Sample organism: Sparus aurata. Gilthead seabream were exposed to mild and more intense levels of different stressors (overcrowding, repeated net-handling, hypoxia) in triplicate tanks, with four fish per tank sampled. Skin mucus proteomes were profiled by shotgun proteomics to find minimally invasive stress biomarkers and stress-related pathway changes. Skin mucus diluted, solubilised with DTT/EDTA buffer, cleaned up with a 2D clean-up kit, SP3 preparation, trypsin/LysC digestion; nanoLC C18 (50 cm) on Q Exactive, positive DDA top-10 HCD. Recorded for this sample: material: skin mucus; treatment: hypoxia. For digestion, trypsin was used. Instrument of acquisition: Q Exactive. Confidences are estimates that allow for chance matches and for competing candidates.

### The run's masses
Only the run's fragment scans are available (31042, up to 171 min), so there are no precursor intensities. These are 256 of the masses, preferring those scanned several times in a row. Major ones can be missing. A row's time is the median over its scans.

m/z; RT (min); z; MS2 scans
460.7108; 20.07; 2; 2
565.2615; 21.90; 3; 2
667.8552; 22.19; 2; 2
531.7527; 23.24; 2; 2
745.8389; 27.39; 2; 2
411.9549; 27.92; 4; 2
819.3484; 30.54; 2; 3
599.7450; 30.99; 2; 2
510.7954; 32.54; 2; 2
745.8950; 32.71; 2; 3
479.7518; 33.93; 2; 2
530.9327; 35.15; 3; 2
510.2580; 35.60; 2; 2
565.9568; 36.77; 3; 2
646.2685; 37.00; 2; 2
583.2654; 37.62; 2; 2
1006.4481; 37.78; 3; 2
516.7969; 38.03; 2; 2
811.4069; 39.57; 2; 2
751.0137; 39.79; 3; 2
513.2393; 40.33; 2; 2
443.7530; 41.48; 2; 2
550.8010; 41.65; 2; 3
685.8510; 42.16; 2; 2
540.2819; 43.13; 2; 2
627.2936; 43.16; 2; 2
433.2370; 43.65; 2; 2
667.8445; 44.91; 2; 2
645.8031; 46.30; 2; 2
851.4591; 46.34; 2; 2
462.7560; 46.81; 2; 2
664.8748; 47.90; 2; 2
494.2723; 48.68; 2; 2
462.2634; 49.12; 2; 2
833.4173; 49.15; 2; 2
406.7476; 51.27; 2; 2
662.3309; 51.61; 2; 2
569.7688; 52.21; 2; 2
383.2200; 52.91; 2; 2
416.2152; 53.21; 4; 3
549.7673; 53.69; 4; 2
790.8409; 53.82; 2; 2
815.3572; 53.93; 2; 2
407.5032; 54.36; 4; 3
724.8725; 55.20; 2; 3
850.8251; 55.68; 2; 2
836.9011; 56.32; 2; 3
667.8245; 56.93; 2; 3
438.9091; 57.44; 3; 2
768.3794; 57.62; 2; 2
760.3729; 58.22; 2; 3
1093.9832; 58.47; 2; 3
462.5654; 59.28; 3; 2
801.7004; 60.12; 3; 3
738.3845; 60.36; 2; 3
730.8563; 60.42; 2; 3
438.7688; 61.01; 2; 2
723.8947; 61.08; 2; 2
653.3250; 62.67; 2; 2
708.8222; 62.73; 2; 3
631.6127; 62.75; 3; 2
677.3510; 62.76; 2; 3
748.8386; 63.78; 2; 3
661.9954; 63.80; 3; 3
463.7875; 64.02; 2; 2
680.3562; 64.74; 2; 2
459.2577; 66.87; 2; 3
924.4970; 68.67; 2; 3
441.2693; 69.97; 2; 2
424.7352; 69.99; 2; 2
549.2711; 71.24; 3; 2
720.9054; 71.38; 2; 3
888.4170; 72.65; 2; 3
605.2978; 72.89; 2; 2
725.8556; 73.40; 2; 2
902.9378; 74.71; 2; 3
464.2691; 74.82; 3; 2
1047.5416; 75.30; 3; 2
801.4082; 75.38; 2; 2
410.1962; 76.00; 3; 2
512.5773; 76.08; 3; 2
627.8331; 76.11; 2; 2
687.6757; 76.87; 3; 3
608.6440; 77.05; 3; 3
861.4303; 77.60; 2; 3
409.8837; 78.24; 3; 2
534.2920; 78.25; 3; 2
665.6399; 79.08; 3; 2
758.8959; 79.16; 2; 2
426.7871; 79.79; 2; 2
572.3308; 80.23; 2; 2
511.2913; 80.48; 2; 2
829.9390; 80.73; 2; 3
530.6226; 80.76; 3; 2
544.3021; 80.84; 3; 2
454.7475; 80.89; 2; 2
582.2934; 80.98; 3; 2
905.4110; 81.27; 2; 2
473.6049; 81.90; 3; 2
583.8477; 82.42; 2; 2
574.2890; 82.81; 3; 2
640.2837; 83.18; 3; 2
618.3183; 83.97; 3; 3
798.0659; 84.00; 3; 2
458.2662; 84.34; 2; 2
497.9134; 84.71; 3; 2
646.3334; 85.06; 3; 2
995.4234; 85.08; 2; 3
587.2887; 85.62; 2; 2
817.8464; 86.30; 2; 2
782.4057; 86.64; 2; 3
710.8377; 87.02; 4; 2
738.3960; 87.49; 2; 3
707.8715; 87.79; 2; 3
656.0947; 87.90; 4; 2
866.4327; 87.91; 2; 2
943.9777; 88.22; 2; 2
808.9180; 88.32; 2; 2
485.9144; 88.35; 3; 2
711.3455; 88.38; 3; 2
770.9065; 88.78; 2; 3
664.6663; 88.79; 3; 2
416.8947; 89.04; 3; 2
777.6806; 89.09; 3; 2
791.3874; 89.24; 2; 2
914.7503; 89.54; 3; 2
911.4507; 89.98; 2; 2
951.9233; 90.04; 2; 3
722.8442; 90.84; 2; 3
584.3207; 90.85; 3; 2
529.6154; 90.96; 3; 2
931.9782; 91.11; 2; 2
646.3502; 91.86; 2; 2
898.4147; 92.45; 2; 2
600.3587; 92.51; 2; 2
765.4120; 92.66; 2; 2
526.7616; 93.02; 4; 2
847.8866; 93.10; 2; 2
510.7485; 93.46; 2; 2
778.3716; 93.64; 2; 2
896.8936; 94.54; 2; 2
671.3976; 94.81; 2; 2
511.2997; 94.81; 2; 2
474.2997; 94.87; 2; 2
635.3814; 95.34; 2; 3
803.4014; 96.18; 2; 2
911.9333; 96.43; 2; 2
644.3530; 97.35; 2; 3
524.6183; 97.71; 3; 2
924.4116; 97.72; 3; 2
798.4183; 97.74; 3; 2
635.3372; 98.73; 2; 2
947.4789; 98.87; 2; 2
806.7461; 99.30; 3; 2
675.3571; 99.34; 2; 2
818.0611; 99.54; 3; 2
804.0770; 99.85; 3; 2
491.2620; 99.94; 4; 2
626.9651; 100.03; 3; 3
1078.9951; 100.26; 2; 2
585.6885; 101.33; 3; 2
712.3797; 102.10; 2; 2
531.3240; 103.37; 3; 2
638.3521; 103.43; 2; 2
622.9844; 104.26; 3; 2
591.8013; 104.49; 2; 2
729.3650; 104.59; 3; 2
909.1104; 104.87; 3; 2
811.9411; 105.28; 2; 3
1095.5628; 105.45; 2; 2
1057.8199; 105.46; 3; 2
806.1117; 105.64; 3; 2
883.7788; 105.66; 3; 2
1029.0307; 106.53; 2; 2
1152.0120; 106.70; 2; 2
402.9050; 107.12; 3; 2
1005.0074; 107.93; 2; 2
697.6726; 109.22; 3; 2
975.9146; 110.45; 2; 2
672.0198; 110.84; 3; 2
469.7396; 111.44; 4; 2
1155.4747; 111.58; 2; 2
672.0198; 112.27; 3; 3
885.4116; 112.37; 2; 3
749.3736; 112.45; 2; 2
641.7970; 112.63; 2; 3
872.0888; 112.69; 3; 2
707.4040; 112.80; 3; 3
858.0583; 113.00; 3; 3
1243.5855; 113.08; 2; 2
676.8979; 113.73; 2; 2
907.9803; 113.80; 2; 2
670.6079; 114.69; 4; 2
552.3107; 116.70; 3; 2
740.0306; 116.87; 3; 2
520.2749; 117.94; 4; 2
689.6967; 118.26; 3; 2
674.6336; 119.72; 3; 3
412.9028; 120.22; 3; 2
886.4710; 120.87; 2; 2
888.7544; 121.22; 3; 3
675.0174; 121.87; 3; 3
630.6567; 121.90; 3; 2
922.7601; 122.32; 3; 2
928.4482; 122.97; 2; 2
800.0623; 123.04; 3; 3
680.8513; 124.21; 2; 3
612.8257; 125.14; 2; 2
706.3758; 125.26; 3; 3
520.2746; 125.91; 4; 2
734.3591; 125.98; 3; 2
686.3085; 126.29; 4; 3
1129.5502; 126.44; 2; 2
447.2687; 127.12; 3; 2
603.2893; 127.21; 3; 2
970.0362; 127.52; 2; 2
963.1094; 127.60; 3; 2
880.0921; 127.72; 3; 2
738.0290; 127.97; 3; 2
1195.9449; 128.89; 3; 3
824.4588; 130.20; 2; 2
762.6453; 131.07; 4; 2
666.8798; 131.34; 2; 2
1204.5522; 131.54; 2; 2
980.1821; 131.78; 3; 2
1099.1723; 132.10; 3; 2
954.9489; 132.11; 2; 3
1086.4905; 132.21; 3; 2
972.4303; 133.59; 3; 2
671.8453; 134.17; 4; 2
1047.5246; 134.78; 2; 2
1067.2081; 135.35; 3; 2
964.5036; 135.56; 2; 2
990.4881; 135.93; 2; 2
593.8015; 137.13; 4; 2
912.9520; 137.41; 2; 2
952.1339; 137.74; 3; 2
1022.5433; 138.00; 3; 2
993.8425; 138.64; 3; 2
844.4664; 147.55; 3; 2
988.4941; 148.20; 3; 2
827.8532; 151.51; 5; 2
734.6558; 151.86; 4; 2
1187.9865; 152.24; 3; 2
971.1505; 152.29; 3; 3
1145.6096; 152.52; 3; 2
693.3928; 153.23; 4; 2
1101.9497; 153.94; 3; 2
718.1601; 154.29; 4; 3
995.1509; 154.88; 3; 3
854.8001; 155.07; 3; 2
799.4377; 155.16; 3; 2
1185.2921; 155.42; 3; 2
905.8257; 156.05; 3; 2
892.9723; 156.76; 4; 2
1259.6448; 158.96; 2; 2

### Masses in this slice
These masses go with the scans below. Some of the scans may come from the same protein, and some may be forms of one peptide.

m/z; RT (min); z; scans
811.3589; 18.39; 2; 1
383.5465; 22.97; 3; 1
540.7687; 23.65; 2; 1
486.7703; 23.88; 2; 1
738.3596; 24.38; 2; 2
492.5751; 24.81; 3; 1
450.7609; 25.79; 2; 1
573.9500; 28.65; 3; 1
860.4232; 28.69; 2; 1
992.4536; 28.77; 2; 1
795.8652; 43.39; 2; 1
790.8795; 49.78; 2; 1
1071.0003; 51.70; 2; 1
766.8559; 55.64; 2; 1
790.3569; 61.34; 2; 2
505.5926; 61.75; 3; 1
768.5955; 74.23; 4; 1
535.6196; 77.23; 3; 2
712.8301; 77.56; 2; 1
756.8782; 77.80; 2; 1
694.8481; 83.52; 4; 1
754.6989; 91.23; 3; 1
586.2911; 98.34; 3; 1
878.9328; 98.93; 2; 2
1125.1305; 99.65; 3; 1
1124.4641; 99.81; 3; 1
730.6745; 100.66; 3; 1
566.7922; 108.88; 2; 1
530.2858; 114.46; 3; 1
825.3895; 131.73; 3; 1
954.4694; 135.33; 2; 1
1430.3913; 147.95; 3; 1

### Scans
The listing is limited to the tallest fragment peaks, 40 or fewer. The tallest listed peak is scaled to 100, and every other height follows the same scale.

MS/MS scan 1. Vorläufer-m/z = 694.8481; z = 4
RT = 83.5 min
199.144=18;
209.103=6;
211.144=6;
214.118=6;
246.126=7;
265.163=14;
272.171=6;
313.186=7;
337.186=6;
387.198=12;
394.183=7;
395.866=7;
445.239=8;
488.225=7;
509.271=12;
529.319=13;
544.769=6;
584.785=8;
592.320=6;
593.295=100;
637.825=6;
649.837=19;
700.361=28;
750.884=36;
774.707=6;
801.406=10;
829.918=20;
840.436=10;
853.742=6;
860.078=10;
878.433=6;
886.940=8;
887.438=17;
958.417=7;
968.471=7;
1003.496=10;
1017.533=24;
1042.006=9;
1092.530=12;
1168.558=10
Marked peaks: -
Best match: unidentified

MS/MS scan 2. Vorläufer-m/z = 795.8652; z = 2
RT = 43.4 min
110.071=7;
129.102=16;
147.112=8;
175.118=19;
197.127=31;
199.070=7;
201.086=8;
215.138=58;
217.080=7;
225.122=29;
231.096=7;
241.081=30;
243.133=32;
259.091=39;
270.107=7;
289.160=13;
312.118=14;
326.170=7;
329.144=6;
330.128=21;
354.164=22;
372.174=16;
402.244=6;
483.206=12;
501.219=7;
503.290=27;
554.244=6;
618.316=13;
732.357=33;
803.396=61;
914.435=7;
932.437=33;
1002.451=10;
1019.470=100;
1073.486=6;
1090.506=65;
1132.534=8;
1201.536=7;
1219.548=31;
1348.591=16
Marked peaks:
- 175.12: y1
- 289.16: y2
- 402.24: y3
- 503.29: y4
- 618.32: y5
- 732.36: y6
- 803.40: y7
- 932.44: y8
- 1019.47: y9
- 1090.51: y10
- 1219.55: y11
- 1348.59: y12
- 243.13: b2
- 372.17: b3
- 501.22: b4
- 914.44: y8-H2O
- 1002.45: y9-NH3
- 1073.49: y10-NH3
- 1201.54: y11-H2O
- 225.12: b2-H2O
- 354.16: b3-H2O
- 483.21: b4-H2O
- 554.24: b5-H2O
- 215.14: a2
- 199.07: int SE-H2O
- 201.09: int EA
- 217.08: int SE
- 231.10: int EE-CO
- 241.08: int EE-H2O
- 259.09: int EE
- 312.12: int EEA-H2O
- 330.13: int EEA
Best match: ELEEASEANDTLNR - 0.99
From: Myosin, heavy chain 11b, smooth muscle (LOC115575914, A0A671X4D1)

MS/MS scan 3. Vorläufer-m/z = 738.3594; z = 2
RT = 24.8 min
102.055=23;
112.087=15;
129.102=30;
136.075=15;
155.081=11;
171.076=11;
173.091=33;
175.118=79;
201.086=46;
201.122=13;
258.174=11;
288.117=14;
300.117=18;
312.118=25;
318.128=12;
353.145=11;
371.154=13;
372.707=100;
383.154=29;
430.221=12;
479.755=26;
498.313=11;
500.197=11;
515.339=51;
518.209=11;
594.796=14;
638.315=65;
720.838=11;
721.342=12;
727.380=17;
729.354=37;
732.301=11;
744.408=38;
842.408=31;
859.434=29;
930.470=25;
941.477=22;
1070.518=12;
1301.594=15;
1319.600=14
Marked peaks:
- 175.12: y1
- 515.34: y4
- 744.41: y6
- 372.71: y6²⁺
- 859.43: y7
- 430.22: y7²⁺
- 479.76: y8²⁺
- 594.80: y10²⁺
- 638.32: y11²⁺
- 201.09: b2
- 288.12: b3
- 518.21: b5
- 732.30: b7
- 1301.59: b12
- 498.31: y4-NH3
- 727.38: y6-NH3
- 842.41: y7-NH3
- 941.48: y8-NH3
- 1070.52: y9-NH3
- 371.15: b4-H2O
- 500.20: b5-H2O
- 173.09: a2
- 729.35: parent-H2O²⁺
- 300.12: int EST-H2O
- 318.13: int EST
- 102.06: imm(E)
- 112.09: imm(R-NH3)
Best match: AESTEVDNDLARR - 0.99
From: Annexin (LOC115592787, A0A671XRZ8)

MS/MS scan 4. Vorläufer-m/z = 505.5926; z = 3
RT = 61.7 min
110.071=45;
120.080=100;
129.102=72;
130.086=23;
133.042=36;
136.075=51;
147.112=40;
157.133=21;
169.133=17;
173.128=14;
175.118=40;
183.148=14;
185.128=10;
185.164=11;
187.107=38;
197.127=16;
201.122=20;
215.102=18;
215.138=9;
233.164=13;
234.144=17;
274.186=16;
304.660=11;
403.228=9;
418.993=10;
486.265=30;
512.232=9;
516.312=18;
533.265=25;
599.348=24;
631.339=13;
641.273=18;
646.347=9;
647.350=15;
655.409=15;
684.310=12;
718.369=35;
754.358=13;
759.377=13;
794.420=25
Marked peaks:
- 175.12: y1
- 274.19: y2
- 403.23: y3
- 516.31: y4
- 631.34: y5
- 718.37: y6
- 684.31: b6
- 110.07: imm(H)
Best match: AKHESMISDLEVR - 0.99
From: Myosin, heavy chain 11b, smooth muscle (LOC115575914, A0A671X4D1)

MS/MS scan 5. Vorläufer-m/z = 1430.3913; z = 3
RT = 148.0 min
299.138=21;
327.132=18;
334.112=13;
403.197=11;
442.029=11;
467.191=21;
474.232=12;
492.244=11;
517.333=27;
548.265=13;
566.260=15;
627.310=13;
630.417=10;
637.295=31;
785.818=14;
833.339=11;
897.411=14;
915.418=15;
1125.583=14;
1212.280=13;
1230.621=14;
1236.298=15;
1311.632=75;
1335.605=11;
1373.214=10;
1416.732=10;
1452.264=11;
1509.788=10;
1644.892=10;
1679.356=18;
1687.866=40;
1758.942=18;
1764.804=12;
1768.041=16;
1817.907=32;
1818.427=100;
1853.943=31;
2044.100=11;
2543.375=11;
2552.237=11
Marked peaks:
- 517.33: y5
- 630.42: y6
- 1644.89: y15
- 1758.94: y16
- 2044.10: y19
- 1687.87: y32²⁺
- 1817.91: y34²⁺
- 327.13: b2
- 915.42: b8
- 1679.36: y32-NH3²⁺
- 467.19: b4-H2O
- 566.26: b5-H2O
- 637.30: b6-H2O
- 897.41: b8-H2O
- 1764.80: b33-H2O²⁺
- 299.14: a2
Best match: YYGTVAPYPNFNASSDASVLQTAINSKDVEEDVIISVLAK - 0.60; else something else - 0.40
From: Annexin (LOC115592787, A0A671XRZ8), if the peptide is right

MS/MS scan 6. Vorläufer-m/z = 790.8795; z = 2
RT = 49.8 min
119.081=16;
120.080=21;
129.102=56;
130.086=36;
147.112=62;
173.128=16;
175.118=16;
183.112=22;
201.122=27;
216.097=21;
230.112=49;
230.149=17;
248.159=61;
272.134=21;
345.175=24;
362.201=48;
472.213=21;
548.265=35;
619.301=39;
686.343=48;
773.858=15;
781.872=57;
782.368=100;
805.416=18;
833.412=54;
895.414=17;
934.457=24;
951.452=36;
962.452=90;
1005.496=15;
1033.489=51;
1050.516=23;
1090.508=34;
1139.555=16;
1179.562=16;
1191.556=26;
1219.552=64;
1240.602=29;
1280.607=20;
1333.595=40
Marked peaks:
- 147.11: y1
- 248.16: y2
- 362.20: y3
- 548.27: y5
- 619.30: y6
- 895.41: y8
- 272.13: b2
- 472.21: b4
- 686.34: b6
- 833.41: b7
- 962.45: b8
- 1033.49: b9
- 1090.51: b10
- 1219.55: b11
- 1333.60: b12
- 129.10: y1-H2O
- 130.09: y1-NH3
- 230.15: y2-H2O
- 345.18: y3-NH3
- 805.42: a7
- 934.46: a8
- 1005.50: a9
- 1191.56: a11
- 781.87: parent-H2O²⁺
- 782.37: parent-NH3²⁺
- 216.10: int NT
- 120.08: imm(F)
Best match: RDAETLFEAGENTK - 0.99
From: Annexin (LOC115592787, A0A671XRZ8)

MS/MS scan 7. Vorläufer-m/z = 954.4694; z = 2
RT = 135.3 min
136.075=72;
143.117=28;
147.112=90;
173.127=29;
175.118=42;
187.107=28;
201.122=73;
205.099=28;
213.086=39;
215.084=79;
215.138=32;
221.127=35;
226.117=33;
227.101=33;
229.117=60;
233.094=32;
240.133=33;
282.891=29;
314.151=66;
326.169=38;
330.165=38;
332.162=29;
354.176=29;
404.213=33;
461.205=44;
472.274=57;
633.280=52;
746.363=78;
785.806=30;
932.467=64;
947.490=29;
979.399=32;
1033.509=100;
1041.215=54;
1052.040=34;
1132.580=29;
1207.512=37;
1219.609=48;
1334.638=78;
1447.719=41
Marked peaks:
- 147.11: y1
- 404.21: y4
- 633.28: y6
- 746.36: y7
- 932.47: y9
- 1033.51: y10
- 1132.58: y11
- 1219.61: y12
- 1334.64: y13
- 1447.72: y14
- 233.09: b2
- 332.16: b3
- 461.21: b4
- 187.11: y2-NH3
- 215.08: b2-H2O
- 314.15: b3-H2O
- 205.10: a2
- 173.13: int TV-CO
- 201.12: int TV
- 229.12: int VE
- 330.17: int TVE
Best match: MTVELDSVTSVLNDAEGK - 0.99
From: Myosin, heavy chain 11b, smooth muscle (LOC115575914, A0A671X4D1)

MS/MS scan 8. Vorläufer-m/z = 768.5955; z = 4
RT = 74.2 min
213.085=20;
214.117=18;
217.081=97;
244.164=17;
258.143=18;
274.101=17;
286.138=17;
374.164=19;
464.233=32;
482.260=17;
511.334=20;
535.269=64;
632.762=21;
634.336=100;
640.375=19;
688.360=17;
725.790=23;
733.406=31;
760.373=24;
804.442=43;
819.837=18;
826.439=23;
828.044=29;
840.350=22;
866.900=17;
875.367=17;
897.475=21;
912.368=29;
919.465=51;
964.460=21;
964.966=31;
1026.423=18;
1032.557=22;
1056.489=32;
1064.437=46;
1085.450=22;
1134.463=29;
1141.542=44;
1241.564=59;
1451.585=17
Marked peaks:
- 464.23: y4
- 535.27: y5
- 634.34: y6
- 733.41: y7
- 804.44: y8
- 919.47: y9
- 1032.56: y10
- 1056.49: y20²⁺
- 1241.56: y24²⁺
- 828.04: y24³⁺
- 217.08: b2
- 274.10: b3
- 1134.46: b23²⁺
- 258.14: y2-H2O
- 213.09: int PD
- 286.14: int STP
Best match: SEGGASTPDSAPDRSHDADADLDAVVASTEK - 0.90
From: Osteoclast-stimulating factor 1 (sh3kbp1, A0A671XDA1)

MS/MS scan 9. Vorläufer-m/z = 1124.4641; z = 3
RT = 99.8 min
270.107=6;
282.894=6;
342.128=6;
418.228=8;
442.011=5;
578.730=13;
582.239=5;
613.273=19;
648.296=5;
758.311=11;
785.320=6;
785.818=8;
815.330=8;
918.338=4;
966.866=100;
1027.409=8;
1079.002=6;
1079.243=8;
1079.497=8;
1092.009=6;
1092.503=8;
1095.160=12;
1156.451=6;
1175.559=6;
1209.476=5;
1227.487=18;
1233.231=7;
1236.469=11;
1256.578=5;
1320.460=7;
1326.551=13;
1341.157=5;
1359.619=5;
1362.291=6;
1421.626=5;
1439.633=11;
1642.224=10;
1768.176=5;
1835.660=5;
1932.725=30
Marked peaks:
- 613.27: y5
- 785.32: y7
- 1236.47: y10
- 1835.66: y15
- 918.34: y15²⁺
- 1932.73: y16
- 966.87: y16²⁺
- 758.31: b8
- 815.33: b9
- 1027.41: b11
- 1156.45: b12
- 1227.49: b13
- 1326.55: b14
- 1439.63: b15
- 1209.48: b13-H2O
- 1421.63: b15-H2O
- 270.11: int GPD
- 342.13: int PDE
- 582.24: int PPEEE
Best match: VPTC[+57.0215]GDGAGPDEAVIPPEEEDC[+57.0215]YQGDGMSYR - 0.90
From: Plasminogen (PLG, A0A671V657)

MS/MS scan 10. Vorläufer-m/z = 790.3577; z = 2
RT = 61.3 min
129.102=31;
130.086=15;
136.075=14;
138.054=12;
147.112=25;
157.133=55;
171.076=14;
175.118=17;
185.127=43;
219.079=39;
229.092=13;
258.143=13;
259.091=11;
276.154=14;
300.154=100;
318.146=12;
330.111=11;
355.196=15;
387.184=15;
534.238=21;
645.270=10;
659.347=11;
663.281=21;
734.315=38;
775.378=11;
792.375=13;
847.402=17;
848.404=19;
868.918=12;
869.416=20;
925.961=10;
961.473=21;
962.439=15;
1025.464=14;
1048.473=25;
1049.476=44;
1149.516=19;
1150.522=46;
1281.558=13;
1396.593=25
Marked peaks:
- 147.11: y1
- 276.15: y2
- 534.24: y4
- 663.28: y5
- 734.32: y6
- 847.40: y7
- 1048.47: y9
- 1149.52: y10
- 185.13: b2
- 300.15: b3
- 129.10: y1-H2O
- 130.09: y1-NH3
- 258.14: y2-H2O
- 387.18: y3-H2O
- 645.27: y5-H2O
- 157.13: a2
- 259.09: int EE
Best match: LADMTSNLAEEEEK - 0.99
From: Myosin, heavy chain 11b, smooth muscle (LOC115575914, A0A671X4D1)

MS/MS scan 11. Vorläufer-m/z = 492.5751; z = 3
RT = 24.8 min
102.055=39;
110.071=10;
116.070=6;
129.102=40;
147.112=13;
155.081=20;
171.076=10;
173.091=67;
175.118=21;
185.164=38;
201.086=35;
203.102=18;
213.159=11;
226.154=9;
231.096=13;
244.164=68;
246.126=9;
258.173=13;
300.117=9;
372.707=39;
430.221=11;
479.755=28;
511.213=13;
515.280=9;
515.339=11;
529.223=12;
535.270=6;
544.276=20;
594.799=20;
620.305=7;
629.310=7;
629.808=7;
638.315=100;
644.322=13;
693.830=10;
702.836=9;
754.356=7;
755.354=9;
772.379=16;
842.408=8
Same neutral mass as scan 3, in a different charge state and at about the same time. Recurring here: scan 3's b2, y1, y4, y6²⁺, y7²⁺, y8²⁺, y10²⁺ and y11²⁺.
Marked peaks:
- 175.12: y1
- 515.34: y4
- 258.17: y4²⁺
- 372.71: y6²⁺
- 430.22: y7²⁺
- 479.76: y8²⁺
- 544.28: y9²⁺
- 594.80: y10²⁺
- 638.32: y11²⁺
- 702.84: y12²⁺
- 201.09: b2
- 842.41: y7-NH3
- 535.27: y9-H2O²⁺
- 629.31: y11-H2O²⁺
- 629.81: y11-NH3²⁺
- 693.83: y12-H2O²⁺
- 173.09: a2
- 203.10: int TE-CO
- 231.10: int TE
- 102.06: imm(E)
Best match: AESTEVDNDLARR - 0.99
From: Annexin (LOC115592787, A0A671XRZ8)

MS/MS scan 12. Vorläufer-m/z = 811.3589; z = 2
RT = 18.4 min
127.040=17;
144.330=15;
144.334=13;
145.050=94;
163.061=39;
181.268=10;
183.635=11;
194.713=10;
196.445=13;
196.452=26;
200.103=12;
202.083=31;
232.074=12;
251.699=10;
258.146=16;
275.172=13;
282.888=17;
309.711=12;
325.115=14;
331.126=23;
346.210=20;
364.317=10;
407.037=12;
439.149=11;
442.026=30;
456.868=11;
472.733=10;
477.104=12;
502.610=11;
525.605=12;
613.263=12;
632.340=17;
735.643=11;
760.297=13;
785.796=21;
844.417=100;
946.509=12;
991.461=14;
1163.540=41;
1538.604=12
Marked peaks:
- 275.17: y2
- 346.21: y3
- 632.34: y6
- 844.42: y8
- 991.46: y9
- 1163.54: y11
- 202.08: b2
- 331.13: b3
- 258.15: y2-NH3
- 613.26: b6-H2O
- 760.30: b7-H2O
Best match: NSEQATM[+15.9949]PDNTAAQK - 0.99
From: Myosin, heavy chain 11b, smooth muscle (LOC115575914, A0A671X4D1)

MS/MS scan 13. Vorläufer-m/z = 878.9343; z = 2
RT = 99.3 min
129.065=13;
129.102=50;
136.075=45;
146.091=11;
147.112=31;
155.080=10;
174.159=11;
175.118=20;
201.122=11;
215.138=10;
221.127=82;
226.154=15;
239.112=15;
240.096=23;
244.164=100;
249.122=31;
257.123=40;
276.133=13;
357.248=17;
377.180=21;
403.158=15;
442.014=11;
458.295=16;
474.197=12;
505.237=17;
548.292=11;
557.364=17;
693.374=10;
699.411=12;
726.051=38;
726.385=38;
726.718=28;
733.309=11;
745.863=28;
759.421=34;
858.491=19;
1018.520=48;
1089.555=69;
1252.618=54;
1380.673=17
Marked peaks:
- 147.11: y1
- 244.16: y2
- 357.25: y3
- 458.30: y4
- 557.36: y5
- 759.42: y7
- 858.49: y8
- 1018.52: y9
- 1089.56: y10
- 1252.62: y11
- 1380.67: y12
- 249.12: b2
- 377.18: b3
- 505.24: b4
- 129.10: y1-H2O
- 226.15: y2-H2O
- 745.86: y13-H2O²⁺
- 221.13: a2
- 201.12: int VT
- 215.14: int TL
- 257.12: int QQ
- 276.13: int FQ
- 136.08: imm(Y)
Best match: TFQQYAC[+57.0215]VSDVTLPK - 0.99
From: Annexin (LOC115592787, A0A671XRZ8)

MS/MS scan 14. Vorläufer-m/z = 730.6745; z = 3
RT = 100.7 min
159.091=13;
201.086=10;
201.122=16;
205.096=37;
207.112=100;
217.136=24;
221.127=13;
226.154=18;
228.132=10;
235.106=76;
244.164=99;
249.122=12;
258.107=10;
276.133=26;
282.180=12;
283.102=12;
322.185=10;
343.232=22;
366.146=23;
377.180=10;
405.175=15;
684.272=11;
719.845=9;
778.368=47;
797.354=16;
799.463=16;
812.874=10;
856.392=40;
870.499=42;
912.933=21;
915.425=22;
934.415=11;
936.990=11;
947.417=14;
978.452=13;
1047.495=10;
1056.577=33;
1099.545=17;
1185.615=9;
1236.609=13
Marked peaks:
- 778.37: y6
- 915.43: y7
- 1099.55: y9
- 1236.61: y10
- 719.85: y12²⁺
- 812.87: y14²⁺
- 856.39: y15²⁺
- 912.93: y16²⁺
- 978.45: y17²⁺
- 235.11: b2
- 366.15: b3
- 207.11: a2
- 201.12: int IS
- 258.11: int QE
- 322.19: int HAI
Best match: SFMISADMAHAIHPNYQEK - 0.99
From: Aspartyl aminopeptidase (DNPEP, A0A671YVA6)
Looks chimeric with: FGAEWAQNTIVPK, 2+, precursor 730.88. Ions: b2 205.10, y2 244.16, b3 276.13, y3 343.23, b4 405.18, y7 799.46, y8 870.50, y9 1056.58, y10 1185.62

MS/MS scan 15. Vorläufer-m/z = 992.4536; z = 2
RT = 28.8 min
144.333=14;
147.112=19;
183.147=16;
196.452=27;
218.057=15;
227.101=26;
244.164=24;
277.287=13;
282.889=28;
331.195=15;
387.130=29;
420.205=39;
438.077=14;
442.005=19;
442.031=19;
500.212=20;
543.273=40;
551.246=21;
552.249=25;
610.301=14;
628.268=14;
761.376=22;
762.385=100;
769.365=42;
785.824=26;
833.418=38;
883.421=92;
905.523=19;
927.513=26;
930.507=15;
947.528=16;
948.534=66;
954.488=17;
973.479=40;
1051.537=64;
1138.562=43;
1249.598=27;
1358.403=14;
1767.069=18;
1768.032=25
Marked peaks:
- 147.11: y1
- 244.16: y2
- 331.20: y3
- 543.27: y5
- 769.37: y7
- 954.49: y9
- 1051.54: y10
- 1138.56: y11
- 883.42: y16²⁺
- 218.06: b2
- 1249.60: y12-NH3
- 761.38: y14-H2O²⁺
- 387.13: int C[+57.0215]PE
- 500.21: int PEC[+57.0215]L
- 628.27: int PEC[+57.0215]LQ
Best match: GC[+57.0215]PEC[+57.0215]LQSPGKPEPDSPK with an M+1 precursor - 0.99
From: Tripartite motif containing 16 (trim16, A0A671XPR1)

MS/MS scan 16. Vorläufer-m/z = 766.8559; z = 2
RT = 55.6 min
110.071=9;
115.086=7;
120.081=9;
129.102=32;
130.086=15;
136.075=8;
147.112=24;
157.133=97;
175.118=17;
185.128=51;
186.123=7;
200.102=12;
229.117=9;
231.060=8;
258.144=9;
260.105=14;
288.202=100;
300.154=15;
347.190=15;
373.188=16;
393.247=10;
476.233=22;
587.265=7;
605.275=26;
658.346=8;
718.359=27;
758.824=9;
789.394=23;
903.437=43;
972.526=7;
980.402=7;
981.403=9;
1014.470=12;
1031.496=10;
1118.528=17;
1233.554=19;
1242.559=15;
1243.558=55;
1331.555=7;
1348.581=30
Marked peaks:
- 147.11: y1
- 347.19: y3
- 476.23: y4
- 605.28: y5
- 718.36: y6
- 789.39: y7
- 903.44: y8
- 1031.50: y9
- 1118.53: y10
- 1233.55: y11
- 1348.58: y12
- 185.13: b2
- 300.15: b3
- 129.10: y1-H2O
- 130.09: y1-NH3
- 258.14: y2-H2O
- 587.27: y5-H2O
- 1014.47: y9-NH3
- 1331.56: y12-NH3
- 157.13: a2
- 229.12: int LD
- 231.06: int DD
Best match: ALDDSQNALEEAEK - 0.99
From: Myosin, heavy chain 11b, smooth muscle (LOC115575914, A0A671X4D1)

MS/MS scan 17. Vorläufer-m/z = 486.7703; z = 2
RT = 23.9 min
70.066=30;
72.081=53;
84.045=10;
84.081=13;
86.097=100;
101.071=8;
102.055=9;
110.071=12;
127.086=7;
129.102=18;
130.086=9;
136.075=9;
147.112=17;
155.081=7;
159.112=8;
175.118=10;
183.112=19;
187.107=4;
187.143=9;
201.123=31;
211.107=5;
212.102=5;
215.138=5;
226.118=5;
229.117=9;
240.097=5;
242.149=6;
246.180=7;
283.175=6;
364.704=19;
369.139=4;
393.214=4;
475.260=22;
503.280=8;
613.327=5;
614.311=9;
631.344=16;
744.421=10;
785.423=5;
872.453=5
Marked peaks:
- 147.11: y1
- 246.18: y2
- 503.28: y4
- 631.34: y5
- 744.42: y6
- 229.12: b2
- 129.10: y1-H2O
- 130.09: y1-NH3
- 613.33: y5-H2O
- 614.31: y5-NH3
- 211.11: b2-H2O
- 102.06: a1
- 201.12: a2
- 242.15: int IQ
- 72.08: imm(V)
- 84.05: imm(E-H2O)
- 84.08: imm(K-NH3)
- 86.10: imm(L/I)
- 101.07: imm(Q)
Best match: EVIQQEVK - 0.99
From: Ubiquitin family domain containing 1 (UBFD1, A0A671UF78)

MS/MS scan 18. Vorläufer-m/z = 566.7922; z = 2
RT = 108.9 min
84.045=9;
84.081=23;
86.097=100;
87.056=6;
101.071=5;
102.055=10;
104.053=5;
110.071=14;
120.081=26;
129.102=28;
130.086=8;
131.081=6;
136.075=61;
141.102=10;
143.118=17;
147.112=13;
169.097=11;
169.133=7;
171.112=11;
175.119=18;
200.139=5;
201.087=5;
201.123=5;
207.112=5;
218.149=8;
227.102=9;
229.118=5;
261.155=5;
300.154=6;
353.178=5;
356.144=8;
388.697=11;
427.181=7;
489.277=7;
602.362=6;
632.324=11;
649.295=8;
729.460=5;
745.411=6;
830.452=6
Marked peaks:
- 175.12: y1
- 649.30: y5
- 171.11: b2
- 300.15: b3
- 353.18: b4-H2O
- 143.12: a2
- 84.05: imm(E-H2O)
- 86.10: imm(L/I)
- 102.06: imm(E)
- 104.05: imm(M)
Best match: GLEAIVDEMR - 0.35; else VAEC[+57.0215]PSSLAAK - 0.15; else something else - 0.50
Different peptides fit this precursor.
From: Myosin, heavy chain 11b, smooth muscle (LOC115575914, A0A671X4D1), if the peptide is right

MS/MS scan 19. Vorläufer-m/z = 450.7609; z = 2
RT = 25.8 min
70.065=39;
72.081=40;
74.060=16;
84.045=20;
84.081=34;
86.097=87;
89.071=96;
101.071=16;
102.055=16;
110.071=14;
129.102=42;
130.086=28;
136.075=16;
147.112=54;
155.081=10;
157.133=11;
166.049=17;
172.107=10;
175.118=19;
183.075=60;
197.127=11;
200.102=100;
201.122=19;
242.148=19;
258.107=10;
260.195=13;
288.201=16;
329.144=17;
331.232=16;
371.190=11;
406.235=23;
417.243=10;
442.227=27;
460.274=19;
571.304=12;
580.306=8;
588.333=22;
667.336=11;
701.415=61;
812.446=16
Marked peaks:
- 147.11: y1
- 260.20: y2
- 331.23: y3
- 460.27: y4
- 588.33: y5
- 701.42: y6
- 200.10: b2
- 129.10: y1-H2O
- 130.09: y1-NH3
- 571.30: y5-NH3
- 812.45: y7-NH3
- 406.24: y7-H2O²⁺
- 183.08: b2-NH3
- 172.11: a2
- 242.15: int QI
- 258.11: int QE
- 329.14: int QEA
- 371.19: int IQE
- 442.23: int IQEA
- 84.05: imm(E-H2O)
- 84.08: imm(K-NH3)
- 86.10: imm(L/I)
- 101.07: imm(Q)
- 102.06: imm(E)
Best match: AQIQEAIK - 0.99
From: histidine--tRNA ligase (HARS1, A0A671VC14)

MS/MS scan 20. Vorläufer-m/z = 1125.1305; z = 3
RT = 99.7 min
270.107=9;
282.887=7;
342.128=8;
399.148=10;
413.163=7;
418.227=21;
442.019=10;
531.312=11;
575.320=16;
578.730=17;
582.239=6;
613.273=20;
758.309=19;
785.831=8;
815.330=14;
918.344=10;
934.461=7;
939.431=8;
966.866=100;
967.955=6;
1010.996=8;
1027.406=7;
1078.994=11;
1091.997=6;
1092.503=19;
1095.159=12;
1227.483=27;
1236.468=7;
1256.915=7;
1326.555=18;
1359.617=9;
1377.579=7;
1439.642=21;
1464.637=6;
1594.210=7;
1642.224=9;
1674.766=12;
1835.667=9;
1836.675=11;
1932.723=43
Marked peaks:
- 613.27: y5
- 1236.47: y10
- 1835.67: y15
- 918.34: y15²⁺
- 1932.72: y16
- 966.87: y16²⁺
- 758.31: b8
- 815.33: b9
- 1027.41: b11
- 1227.48: b13
- 1326.56: b14
- 1439.64: b15
- 270.11: int GPD
- 342.13: int PDE
- 399.15: int GPDE
- 413.16: int PDEA
- 582.24: int PPEEE
- 1836.68: y15 iso1
Best match: VPTC[+57.0215]GDGAGPDEAVIPPEEEDC[+57.0215]YQGDGMSYR with an M+2 precursor - 0.90
From: Plasminogen (PLG, A0A671V657)

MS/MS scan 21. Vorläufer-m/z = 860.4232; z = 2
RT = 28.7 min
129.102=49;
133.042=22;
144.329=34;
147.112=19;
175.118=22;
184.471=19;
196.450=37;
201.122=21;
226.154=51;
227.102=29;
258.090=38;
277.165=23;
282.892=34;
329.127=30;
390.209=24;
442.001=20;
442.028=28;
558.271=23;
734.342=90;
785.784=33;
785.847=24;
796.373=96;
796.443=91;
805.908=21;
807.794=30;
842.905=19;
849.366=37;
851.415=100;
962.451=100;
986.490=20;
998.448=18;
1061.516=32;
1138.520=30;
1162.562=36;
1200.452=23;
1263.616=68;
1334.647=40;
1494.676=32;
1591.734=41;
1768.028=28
Marked peaks:
- 175.12: y1
- 390.21: y3
- 734.34: y6
- 849.37: y7
- 962.45: y8
- 1061.52: y9
- 1162.56: y10
- 1263.62: y11
- 1334.65: y12
- 1494.68: y13
- 1591.73: y14
- 796.37: y14²⁺
- 226.15: b2
- 558.27: b5
- 986.49: b9
- 851.42: parent-H2O²⁺
- 201.12: int TV
- 258.09: int PC[+57.0215]
- 329.13: int PC[+57.0215]A
- 133.04: imm(C(cam))
Best match: KPC[+57.0215]ATTVLDTNEQSR - 0.99
From: Complement component C9 (c9, A0A671XHX8)

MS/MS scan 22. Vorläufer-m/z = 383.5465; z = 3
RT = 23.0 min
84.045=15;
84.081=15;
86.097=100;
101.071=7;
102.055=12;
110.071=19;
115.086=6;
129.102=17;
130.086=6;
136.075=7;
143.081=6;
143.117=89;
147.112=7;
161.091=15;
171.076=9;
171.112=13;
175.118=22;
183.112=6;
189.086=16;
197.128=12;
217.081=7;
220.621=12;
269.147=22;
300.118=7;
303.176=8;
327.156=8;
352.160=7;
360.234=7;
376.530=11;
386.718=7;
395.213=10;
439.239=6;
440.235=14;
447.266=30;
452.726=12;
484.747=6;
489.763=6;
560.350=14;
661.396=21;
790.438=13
Marked peaks:
- 175.12: y1
- 360.23: y3
- 447.27: y4
- 560.35: y5
- 661.40: y6
- 790.44: y7
- 439.24: y8²⁺
- 489.76: y9²⁺
- 171.11: b2
- 386.72: y7-H2O²⁺
- 143.12: a2
- 161.09: int TS-CO
- 171.08: int TS-H2O
- 189.09: int TS
- 217.08: int SE
- 84.05: imm(E-H2O)
- 84.08: imm(K-NH3)
- 86.10: imm(L/I)
- 102.06: imm(E)
Best match: GITSETISGKR - 0.99
From: Plasminogen (PLG, A0A671V657)

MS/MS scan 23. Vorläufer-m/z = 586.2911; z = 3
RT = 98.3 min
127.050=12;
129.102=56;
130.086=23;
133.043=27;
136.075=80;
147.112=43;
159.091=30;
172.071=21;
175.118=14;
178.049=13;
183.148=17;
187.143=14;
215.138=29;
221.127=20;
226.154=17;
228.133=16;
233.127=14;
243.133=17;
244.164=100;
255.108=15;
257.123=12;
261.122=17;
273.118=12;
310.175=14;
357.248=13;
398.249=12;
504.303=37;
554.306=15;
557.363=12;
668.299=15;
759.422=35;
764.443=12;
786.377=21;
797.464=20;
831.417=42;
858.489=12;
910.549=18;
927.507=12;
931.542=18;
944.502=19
The same neutral mass as scan 13, in a different charge state. Recurring here: scan 13's y1, y2, y3, y5, y7 and y8.
Marked peaks:
- 147.11: y1
- 244.16: y2
- 357.25: y3
- 557.36: y5
- 759.42: y7
- 858.49: y8
- 668.30: b5
- 129.10: y1-H2O
- 130.09: y1-NH3
- 226.15: y2-H2O
- 221.13: a2
- 133.04: imm(C(cam))
- 136.08: imm(Y)
Best match: TFQQYAC[+57.0215]VSDVTLPK - 0.99
From: Annexin (LOC115592787, A0A671XRZ8)

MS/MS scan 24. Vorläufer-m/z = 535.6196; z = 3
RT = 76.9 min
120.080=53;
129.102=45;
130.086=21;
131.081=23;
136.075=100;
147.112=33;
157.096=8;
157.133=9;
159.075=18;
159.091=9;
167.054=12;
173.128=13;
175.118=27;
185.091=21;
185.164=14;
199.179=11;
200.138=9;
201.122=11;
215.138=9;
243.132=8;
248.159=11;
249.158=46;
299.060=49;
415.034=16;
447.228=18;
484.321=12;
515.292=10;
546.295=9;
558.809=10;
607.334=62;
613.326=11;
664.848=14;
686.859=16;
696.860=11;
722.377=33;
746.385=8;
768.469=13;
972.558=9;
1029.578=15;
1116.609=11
Marked peaks:
- 147.11: y1
- 248.16: y2
- 972.56: y8
- 1029.58: y9
- 515.29: y9²⁺
- 1116.61: y10
- 558.81: y10²⁺
- 607.33: y11²⁺
- 664.85: y12²⁺
- 746.39: y13²⁺
- 129.10: y1-H2O
- 130.09: y1-NH3
- 249.16: a2
- 157.10: int PS-CO
- 185.09: int PS
- 215.14: int LT
- 120.08: imm(F)
- 136.08: imm(Y)
Best match: LYDPSGPFRPNLTK - 0.99
From: Tumor necrosis factor, alpha-induced protein 8-like 2b (TNFAIP8L2, A0A671VGQ1)

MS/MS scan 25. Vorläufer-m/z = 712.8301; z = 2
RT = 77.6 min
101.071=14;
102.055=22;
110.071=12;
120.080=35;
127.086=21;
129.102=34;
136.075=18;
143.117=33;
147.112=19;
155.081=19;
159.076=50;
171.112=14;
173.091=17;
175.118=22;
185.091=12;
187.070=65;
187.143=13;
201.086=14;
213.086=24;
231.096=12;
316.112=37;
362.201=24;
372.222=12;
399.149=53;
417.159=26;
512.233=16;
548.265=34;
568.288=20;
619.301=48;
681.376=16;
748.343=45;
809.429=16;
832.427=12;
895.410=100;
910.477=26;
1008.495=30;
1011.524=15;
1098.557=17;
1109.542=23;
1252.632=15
Compared with scan 6, this peptide measures about 156.10 Da lighter. Recurring here: that scan's y1, y3, y5, y6 and y8. Shifted by that mass: that scan's b4 to 316.11 (b3 here).
Marked peaks:
- 147.11: y1
- 362.20: y3
- 548.27: y5
- 619.30: y6
- 748.34: y7
- 895.41: y8
- 1008.50: y9
- 1109.54: y10
- 187.07: b2
- 316.11: b3
- 417.16: b4
- 129.10: y1-H2O
- 399.15: b4-H2O
- 512.23: b5-H2O
- 159.08: a2
- 173.09: int AE-CO
- 201.09: int AE
- 213.09: int ET-H2O
- 231.10: int ET
- 102.06: imm(E)
- 120.08: imm(F)
Best match: DAETLFEAGENTK - 0.99
From: Annexin (LOC115592787, A0A671XRZ8)

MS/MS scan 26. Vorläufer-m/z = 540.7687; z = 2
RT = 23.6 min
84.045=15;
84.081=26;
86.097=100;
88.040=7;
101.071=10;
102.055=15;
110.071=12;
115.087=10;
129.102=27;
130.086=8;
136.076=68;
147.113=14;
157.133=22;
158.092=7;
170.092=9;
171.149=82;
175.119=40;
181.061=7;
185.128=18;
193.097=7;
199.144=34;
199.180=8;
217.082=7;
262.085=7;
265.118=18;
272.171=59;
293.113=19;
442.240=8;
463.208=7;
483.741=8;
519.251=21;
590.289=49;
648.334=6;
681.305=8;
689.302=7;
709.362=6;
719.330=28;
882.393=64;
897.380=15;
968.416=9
Marked peaks:
- 175.12: y1
- 519.25: y5
- 590.29: y6
- 719.33: y7
- 882.39: y8
- 199.14: b2
- 158.09: y1-NH3
- 171.15: a2
- 265.12: int YE-CO
- 293.11: int YE
- 84.05: imm(E-H2O)
- 102.06: imm(E)
- 136.08: imm(Y)
Best match: VVYEASAGER - 0.99
From: Annexin (LOC115592787, A0A671XRZ8)

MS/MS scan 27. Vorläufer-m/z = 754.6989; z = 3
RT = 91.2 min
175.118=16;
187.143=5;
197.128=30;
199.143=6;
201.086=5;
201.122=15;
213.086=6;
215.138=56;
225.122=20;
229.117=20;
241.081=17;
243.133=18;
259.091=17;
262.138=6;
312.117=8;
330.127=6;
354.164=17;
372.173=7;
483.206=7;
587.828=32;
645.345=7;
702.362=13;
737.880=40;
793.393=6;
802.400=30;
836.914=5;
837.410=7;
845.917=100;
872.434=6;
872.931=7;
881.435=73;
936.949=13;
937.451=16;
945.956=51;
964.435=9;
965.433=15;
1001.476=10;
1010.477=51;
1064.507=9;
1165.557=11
Compared with scan 2, this peptide measures about 671.36 Da heavier. Shared peaks include that scan's b2, b3 and y1.
Marked peaks:
- 175.12: y1
- 587.83: y10²⁺
- 645.35: y11²⁺
- 702.36: y12²⁺
- 737.88: y13²⁺
- 802.40: y14²⁺
- 845.92: y15²⁺
- 881.44: y16²⁺
- 945.96: y17²⁺
- 1010.48: y18²⁺
- 243.13: b2
- 372.17: b3
- 793.39: y14-H2O²⁺
- 836.91: y15-H2O²⁺
- 837.41: y15-NH3²⁺
- 872.43: y16-H2O²⁺
- 936.95: y17-H2O²⁺
- 937.45: y17-NH3²⁺
- 1001.48: y18-H2O²⁺
- 225.12: b2-H2O
- 354.16: b3-H2O
- 483.21: b4-H2O
- 215.14: a2
- 201.09: int EA
- 201.12: int SL
- 229.12: int EV
- 241.08: int EE-H2O
- 259.09: int EE
- 312.12: int EEA-H2O
- 330.13: int EEA
- 872.93: y16-H2O²⁺ iso1
Best match: ELEEASEANDTLNREVSSLR - 0.99
From: Myosin, heavy chain 11b, smooth muscle (LOC115575914, A0A671X4D1)

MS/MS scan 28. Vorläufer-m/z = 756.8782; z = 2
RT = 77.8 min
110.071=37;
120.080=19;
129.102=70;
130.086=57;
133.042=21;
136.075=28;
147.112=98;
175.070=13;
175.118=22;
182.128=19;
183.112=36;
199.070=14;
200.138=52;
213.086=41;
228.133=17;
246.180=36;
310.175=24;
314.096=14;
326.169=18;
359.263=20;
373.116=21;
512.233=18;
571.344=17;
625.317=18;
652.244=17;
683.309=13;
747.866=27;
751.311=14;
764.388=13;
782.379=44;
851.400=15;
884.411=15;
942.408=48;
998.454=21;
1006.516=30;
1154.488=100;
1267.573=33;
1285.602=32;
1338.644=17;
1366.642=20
Marked peaks:
- 147.11: y1
- 310.18: y2
- 512.23: y4
- 625.32: y5
- 884.41: y7
- 998.45: y8
- 1285.60: y11
- 228.13: b2
- 129.10: y1-H2O
- 130.09: y1-NH3
- 200.14: a2
- 747.87: parent-H2O²⁺
- 136.08: imm(Y)
Best match: QVSSLNMQLSDYK - 0.90
From: Myosin, heavy chain 11b, smooth muscle (LOC115575914, A0A671X4D1)
Looks chimeric with: ERFSYVC[+57.0215]PDLVK, 2+, precursor 756.88. Ions: y2 246.18, y3 359.26, y5 571.34, b5 683.31, b6 782.38, b7 942.41, b9 1154.49, b10 1267.57, b11 1366.64

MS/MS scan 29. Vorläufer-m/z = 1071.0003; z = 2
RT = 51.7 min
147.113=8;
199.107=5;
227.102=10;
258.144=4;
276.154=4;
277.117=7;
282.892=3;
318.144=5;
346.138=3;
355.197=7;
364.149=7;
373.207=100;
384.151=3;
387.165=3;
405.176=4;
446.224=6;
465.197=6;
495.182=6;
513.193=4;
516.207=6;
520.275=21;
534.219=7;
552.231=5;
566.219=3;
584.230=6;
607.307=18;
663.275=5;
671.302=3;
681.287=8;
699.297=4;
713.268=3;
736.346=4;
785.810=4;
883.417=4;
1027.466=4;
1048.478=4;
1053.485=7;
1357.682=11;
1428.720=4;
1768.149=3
Marked peaks:
- 147.11: y1
- 446.22: y4
- 1048.48: y9
- 1357.68: y12
- 1428.72: y13
- 384.15: b4
- 513.19: b5
- 584.23: b6
- 713.27: b7
- 495.18: b5-H2O
- 566.22: b6-H2O
Best match: [-17.0265]-QNGTEAEAPVIESKEEPDSK - 0.90
From: Tripartite motif containing 16 (trim16, A0A671XPR1)

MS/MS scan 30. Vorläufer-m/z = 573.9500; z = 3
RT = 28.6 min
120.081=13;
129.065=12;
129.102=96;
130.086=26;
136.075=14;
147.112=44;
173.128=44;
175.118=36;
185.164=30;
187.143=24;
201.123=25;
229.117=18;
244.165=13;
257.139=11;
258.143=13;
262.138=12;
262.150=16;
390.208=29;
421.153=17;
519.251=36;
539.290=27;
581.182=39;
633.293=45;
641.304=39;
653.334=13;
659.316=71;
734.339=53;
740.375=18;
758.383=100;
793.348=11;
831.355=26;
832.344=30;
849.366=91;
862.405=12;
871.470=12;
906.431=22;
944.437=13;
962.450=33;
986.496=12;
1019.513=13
Same neutral mass as scan 21, at another charge and at about the same time. Recurring here: that scan's b9, y1, y3, y6, y7 and y8.
Marked peaks:
- 175.12: y1
- 262.15: y2
- 390.21: y3
- 519.25: y4
- 633.29: y5
- 734.34: y6
- 849.37: y7
- 962.45: y8
- 229.12: b4²⁺
- 659.32: b6
- 758.38: b7
- 871.47: b8
- 986.50: b9
- 831.36: y7-H2O
- 832.34: y7-NH3
- 944.44: y8-H2O
- 641.30: b6-H2O
- 740.38: b7-H2O
- 173.13: int TV-CO
- 201.12: int TV
Best match: KPC[+57.0215]ATTVLDTNEQSR - 0.99
From: Complement component C9 (c9, A0A671XHX8)

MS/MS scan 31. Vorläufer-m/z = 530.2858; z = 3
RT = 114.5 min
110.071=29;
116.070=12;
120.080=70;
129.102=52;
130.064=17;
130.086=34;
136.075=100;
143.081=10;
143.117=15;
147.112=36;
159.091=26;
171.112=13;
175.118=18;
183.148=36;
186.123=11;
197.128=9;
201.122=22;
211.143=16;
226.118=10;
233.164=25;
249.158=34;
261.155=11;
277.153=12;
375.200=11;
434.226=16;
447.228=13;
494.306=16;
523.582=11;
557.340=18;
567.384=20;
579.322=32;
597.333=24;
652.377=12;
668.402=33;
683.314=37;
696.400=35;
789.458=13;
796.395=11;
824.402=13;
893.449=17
Marked peaks:
- 147.11: y1
- 261.16: y2
- 683.31: y6
- 796.40: y7
- 893.45: y8
- 447.23: y8²⁺
- 597.33: b5
- 696.40: b6
- 129.10: y1-H2O
- 130.09: y1-NH3
- 579.32: b5-H2O
- 668.40: a6
- 120.08: imm(F)
Best match: ERLPTVPLSGMFNK - 0.90
From: Ubiquitin family domain containing 1 (UBFD1, A0A671UF78)

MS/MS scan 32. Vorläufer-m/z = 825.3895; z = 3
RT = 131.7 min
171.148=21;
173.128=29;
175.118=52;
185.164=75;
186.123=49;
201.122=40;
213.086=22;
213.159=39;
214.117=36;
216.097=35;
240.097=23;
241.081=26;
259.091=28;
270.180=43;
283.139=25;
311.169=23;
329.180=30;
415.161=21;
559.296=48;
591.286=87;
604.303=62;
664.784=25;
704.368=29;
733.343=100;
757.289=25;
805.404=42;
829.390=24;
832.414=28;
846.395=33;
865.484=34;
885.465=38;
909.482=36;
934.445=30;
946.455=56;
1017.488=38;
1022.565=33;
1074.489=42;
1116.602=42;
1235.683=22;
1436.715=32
Marked peaks:
- 175.12: y1
- 604.30: y5
- 733.34: y6
- 832.41: y7
- 946.46: y8
- 1017.49: y9
- 201.12: b2
- 329.18: b3
- 829.39: b7
- 311.17: b3-H2O
- 173.13: a2
Best match: ISQLEEELEEEQANVESLNDR - 0.90
From: Myosin, heavy chain 11b, smooth muscle (LOC115575914, A0A671X4D1)

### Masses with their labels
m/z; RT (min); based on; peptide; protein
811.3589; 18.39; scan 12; NSEQATM[+15.9949]PDNTAAQK; Myosin, heavy chain 11b, smooth muscle (A0A671X4D1)
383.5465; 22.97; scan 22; GITSETISGKR; PLG
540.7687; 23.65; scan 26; VVYEASAGER; Annexin (A0A671XRZ8)
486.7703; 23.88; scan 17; EVIQQEVK; UBFD1
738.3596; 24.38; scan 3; AESTEVDNDLARR; Annexin (A0A671XRZ8)
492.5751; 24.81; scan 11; AESTEVDNDLARR; Annexin (A0A671XRZ8)
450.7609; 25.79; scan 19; AQIQEAIK; HARS1
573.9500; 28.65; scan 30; KPC[+57.0215]ATTVLDTNEQSR; Complement component C9 (A0A671XHX8)
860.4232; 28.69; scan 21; KPC[+57.0215]ATTVLDTNEQSR; Complement component C9 (A0A671XHX8)
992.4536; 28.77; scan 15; GC[+57.0215]PEC[+57.0215]LQSPGKPEPDSPK with an M+1 precursor; trim16
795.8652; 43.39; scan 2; ELEEASEANDTLNR; Myosin, heavy chain 11b, smooth muscle (A0A671X4D1)
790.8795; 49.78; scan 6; RDAETLFEAGENTK; Annexin (A0A671XRZ8)
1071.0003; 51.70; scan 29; [-17.0265]-QNGTEAEAPVIESKEEPDSK; trim16
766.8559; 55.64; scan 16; ALDDSQNALEEAEK; Myosin, heavy chain 11b, smooth muscle (A0A671X4D1)
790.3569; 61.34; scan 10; LADMTSNLAEEEEK; Myosin, heavy chain 11b, smooth muscle (A0A671X4D1)
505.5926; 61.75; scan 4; AKHESMISDLEVR; Myosin, heavy chain 11b, smooth muscle (A0A671X4D1)
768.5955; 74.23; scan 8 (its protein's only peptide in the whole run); SEGGASTPDSAPDRSHDADADLDAVVASTEK; sh3kbp1 (rests on one peptide)
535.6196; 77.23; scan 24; LYDPSGPFRPNLTK; TNFAIP8L2
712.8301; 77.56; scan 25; DAETLFEAGENTK; Annexin (A0A671XRZ8)
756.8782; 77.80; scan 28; QVSSLNMQLSDYK; Myosin, heavy chain 11b, smooth muscle (A0A671X4D1)
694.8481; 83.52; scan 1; unlabelled; -
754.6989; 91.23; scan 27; ELEEASEANDTLNREVSSLR; Myosin, heavy chain 11b, smooth muscle (A0A671X4D1)
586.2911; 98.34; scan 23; TFQQYAC[+57.0215]VSDVTLPK; Annexin (A0A671XRZ8)
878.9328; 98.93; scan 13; TFQQYAC[+57.0215]VSDVTLPK; Annexin (A0A671XRZ8)
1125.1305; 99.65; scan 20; VPTC[+57.0215]GDGAGPDEAVIPPEEEDC[+57.0215]YQGDGMSYR with an M+2 precursor; PLG
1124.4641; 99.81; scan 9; VPTC[+57.0215]GDGAGPDEAVIPPEEEDC[+57.0215]YQGDGMSYR; PLG
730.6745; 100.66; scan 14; SFMISADMAHAIHPNYQEK; DNPEP
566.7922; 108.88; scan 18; GLEAIVDEMR (only a guess); Myosin, heavy chain 11b, smooth muscle (A0A671X4D1), if the peptide is right
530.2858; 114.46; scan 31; ERLPTVPLSGMFNK; UBFD1
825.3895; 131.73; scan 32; ISQLEEELEEEQANVESLNDR; Myosin, heavy chain 11b, smooth muscle (A0A671X4D1)
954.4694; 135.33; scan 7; MTVELDSVTSVLNDAEGK; Myosin, heavy chain 11b, smooth muscle (A0A671X4D1)
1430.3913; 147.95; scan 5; YYGTVAPYPNFNASSDASVLQTAINSKDVEEDVIISVLAK (uncertain); Annexin (A0A671XRZ8), if the peptide is right

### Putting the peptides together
- Scans 2, 4, 7, 10, 12, 16, 27, 28 and 32: 9 peptides of Myosin, heavy chain 11b, smooth muscle (LOC115575914, A0A671X4D1). These scans cover residues 362-376, 1005-1018, 1027-1039, 1282-1299, 1362-1374, 1488-1501, 1735-1755 and 1903-1922 of its 1997 residues. Scan 18 may belong here too.
- Scans 3, 6, 11, 13, 23, 25 and 26: 5 peptides of Annexin (LOC115592787, A0A671XRZ8). These scans cover residues 82-91, 189-214 and 236-250 of its 346 residues. Scan 5 may belong here too.
- Scans 9, 20 and 22: 2 peptides of Plasminogen (PLG, A0A671V657). These scans cover residues 349-390 of its 804 residues.
- Scans 15 and 29: 2 peptides of Tripartite motif containing 16 (trim16, A0A671XPR1). These scans cover residues 48-85 of its 636 residues.
- Scans 17 and 31: 2 peptides of Ubiquitin family domain containing 1 (UBFD1, A0A671UF78). These scans cover residues 142-149 and 185-198 of its 283 residues.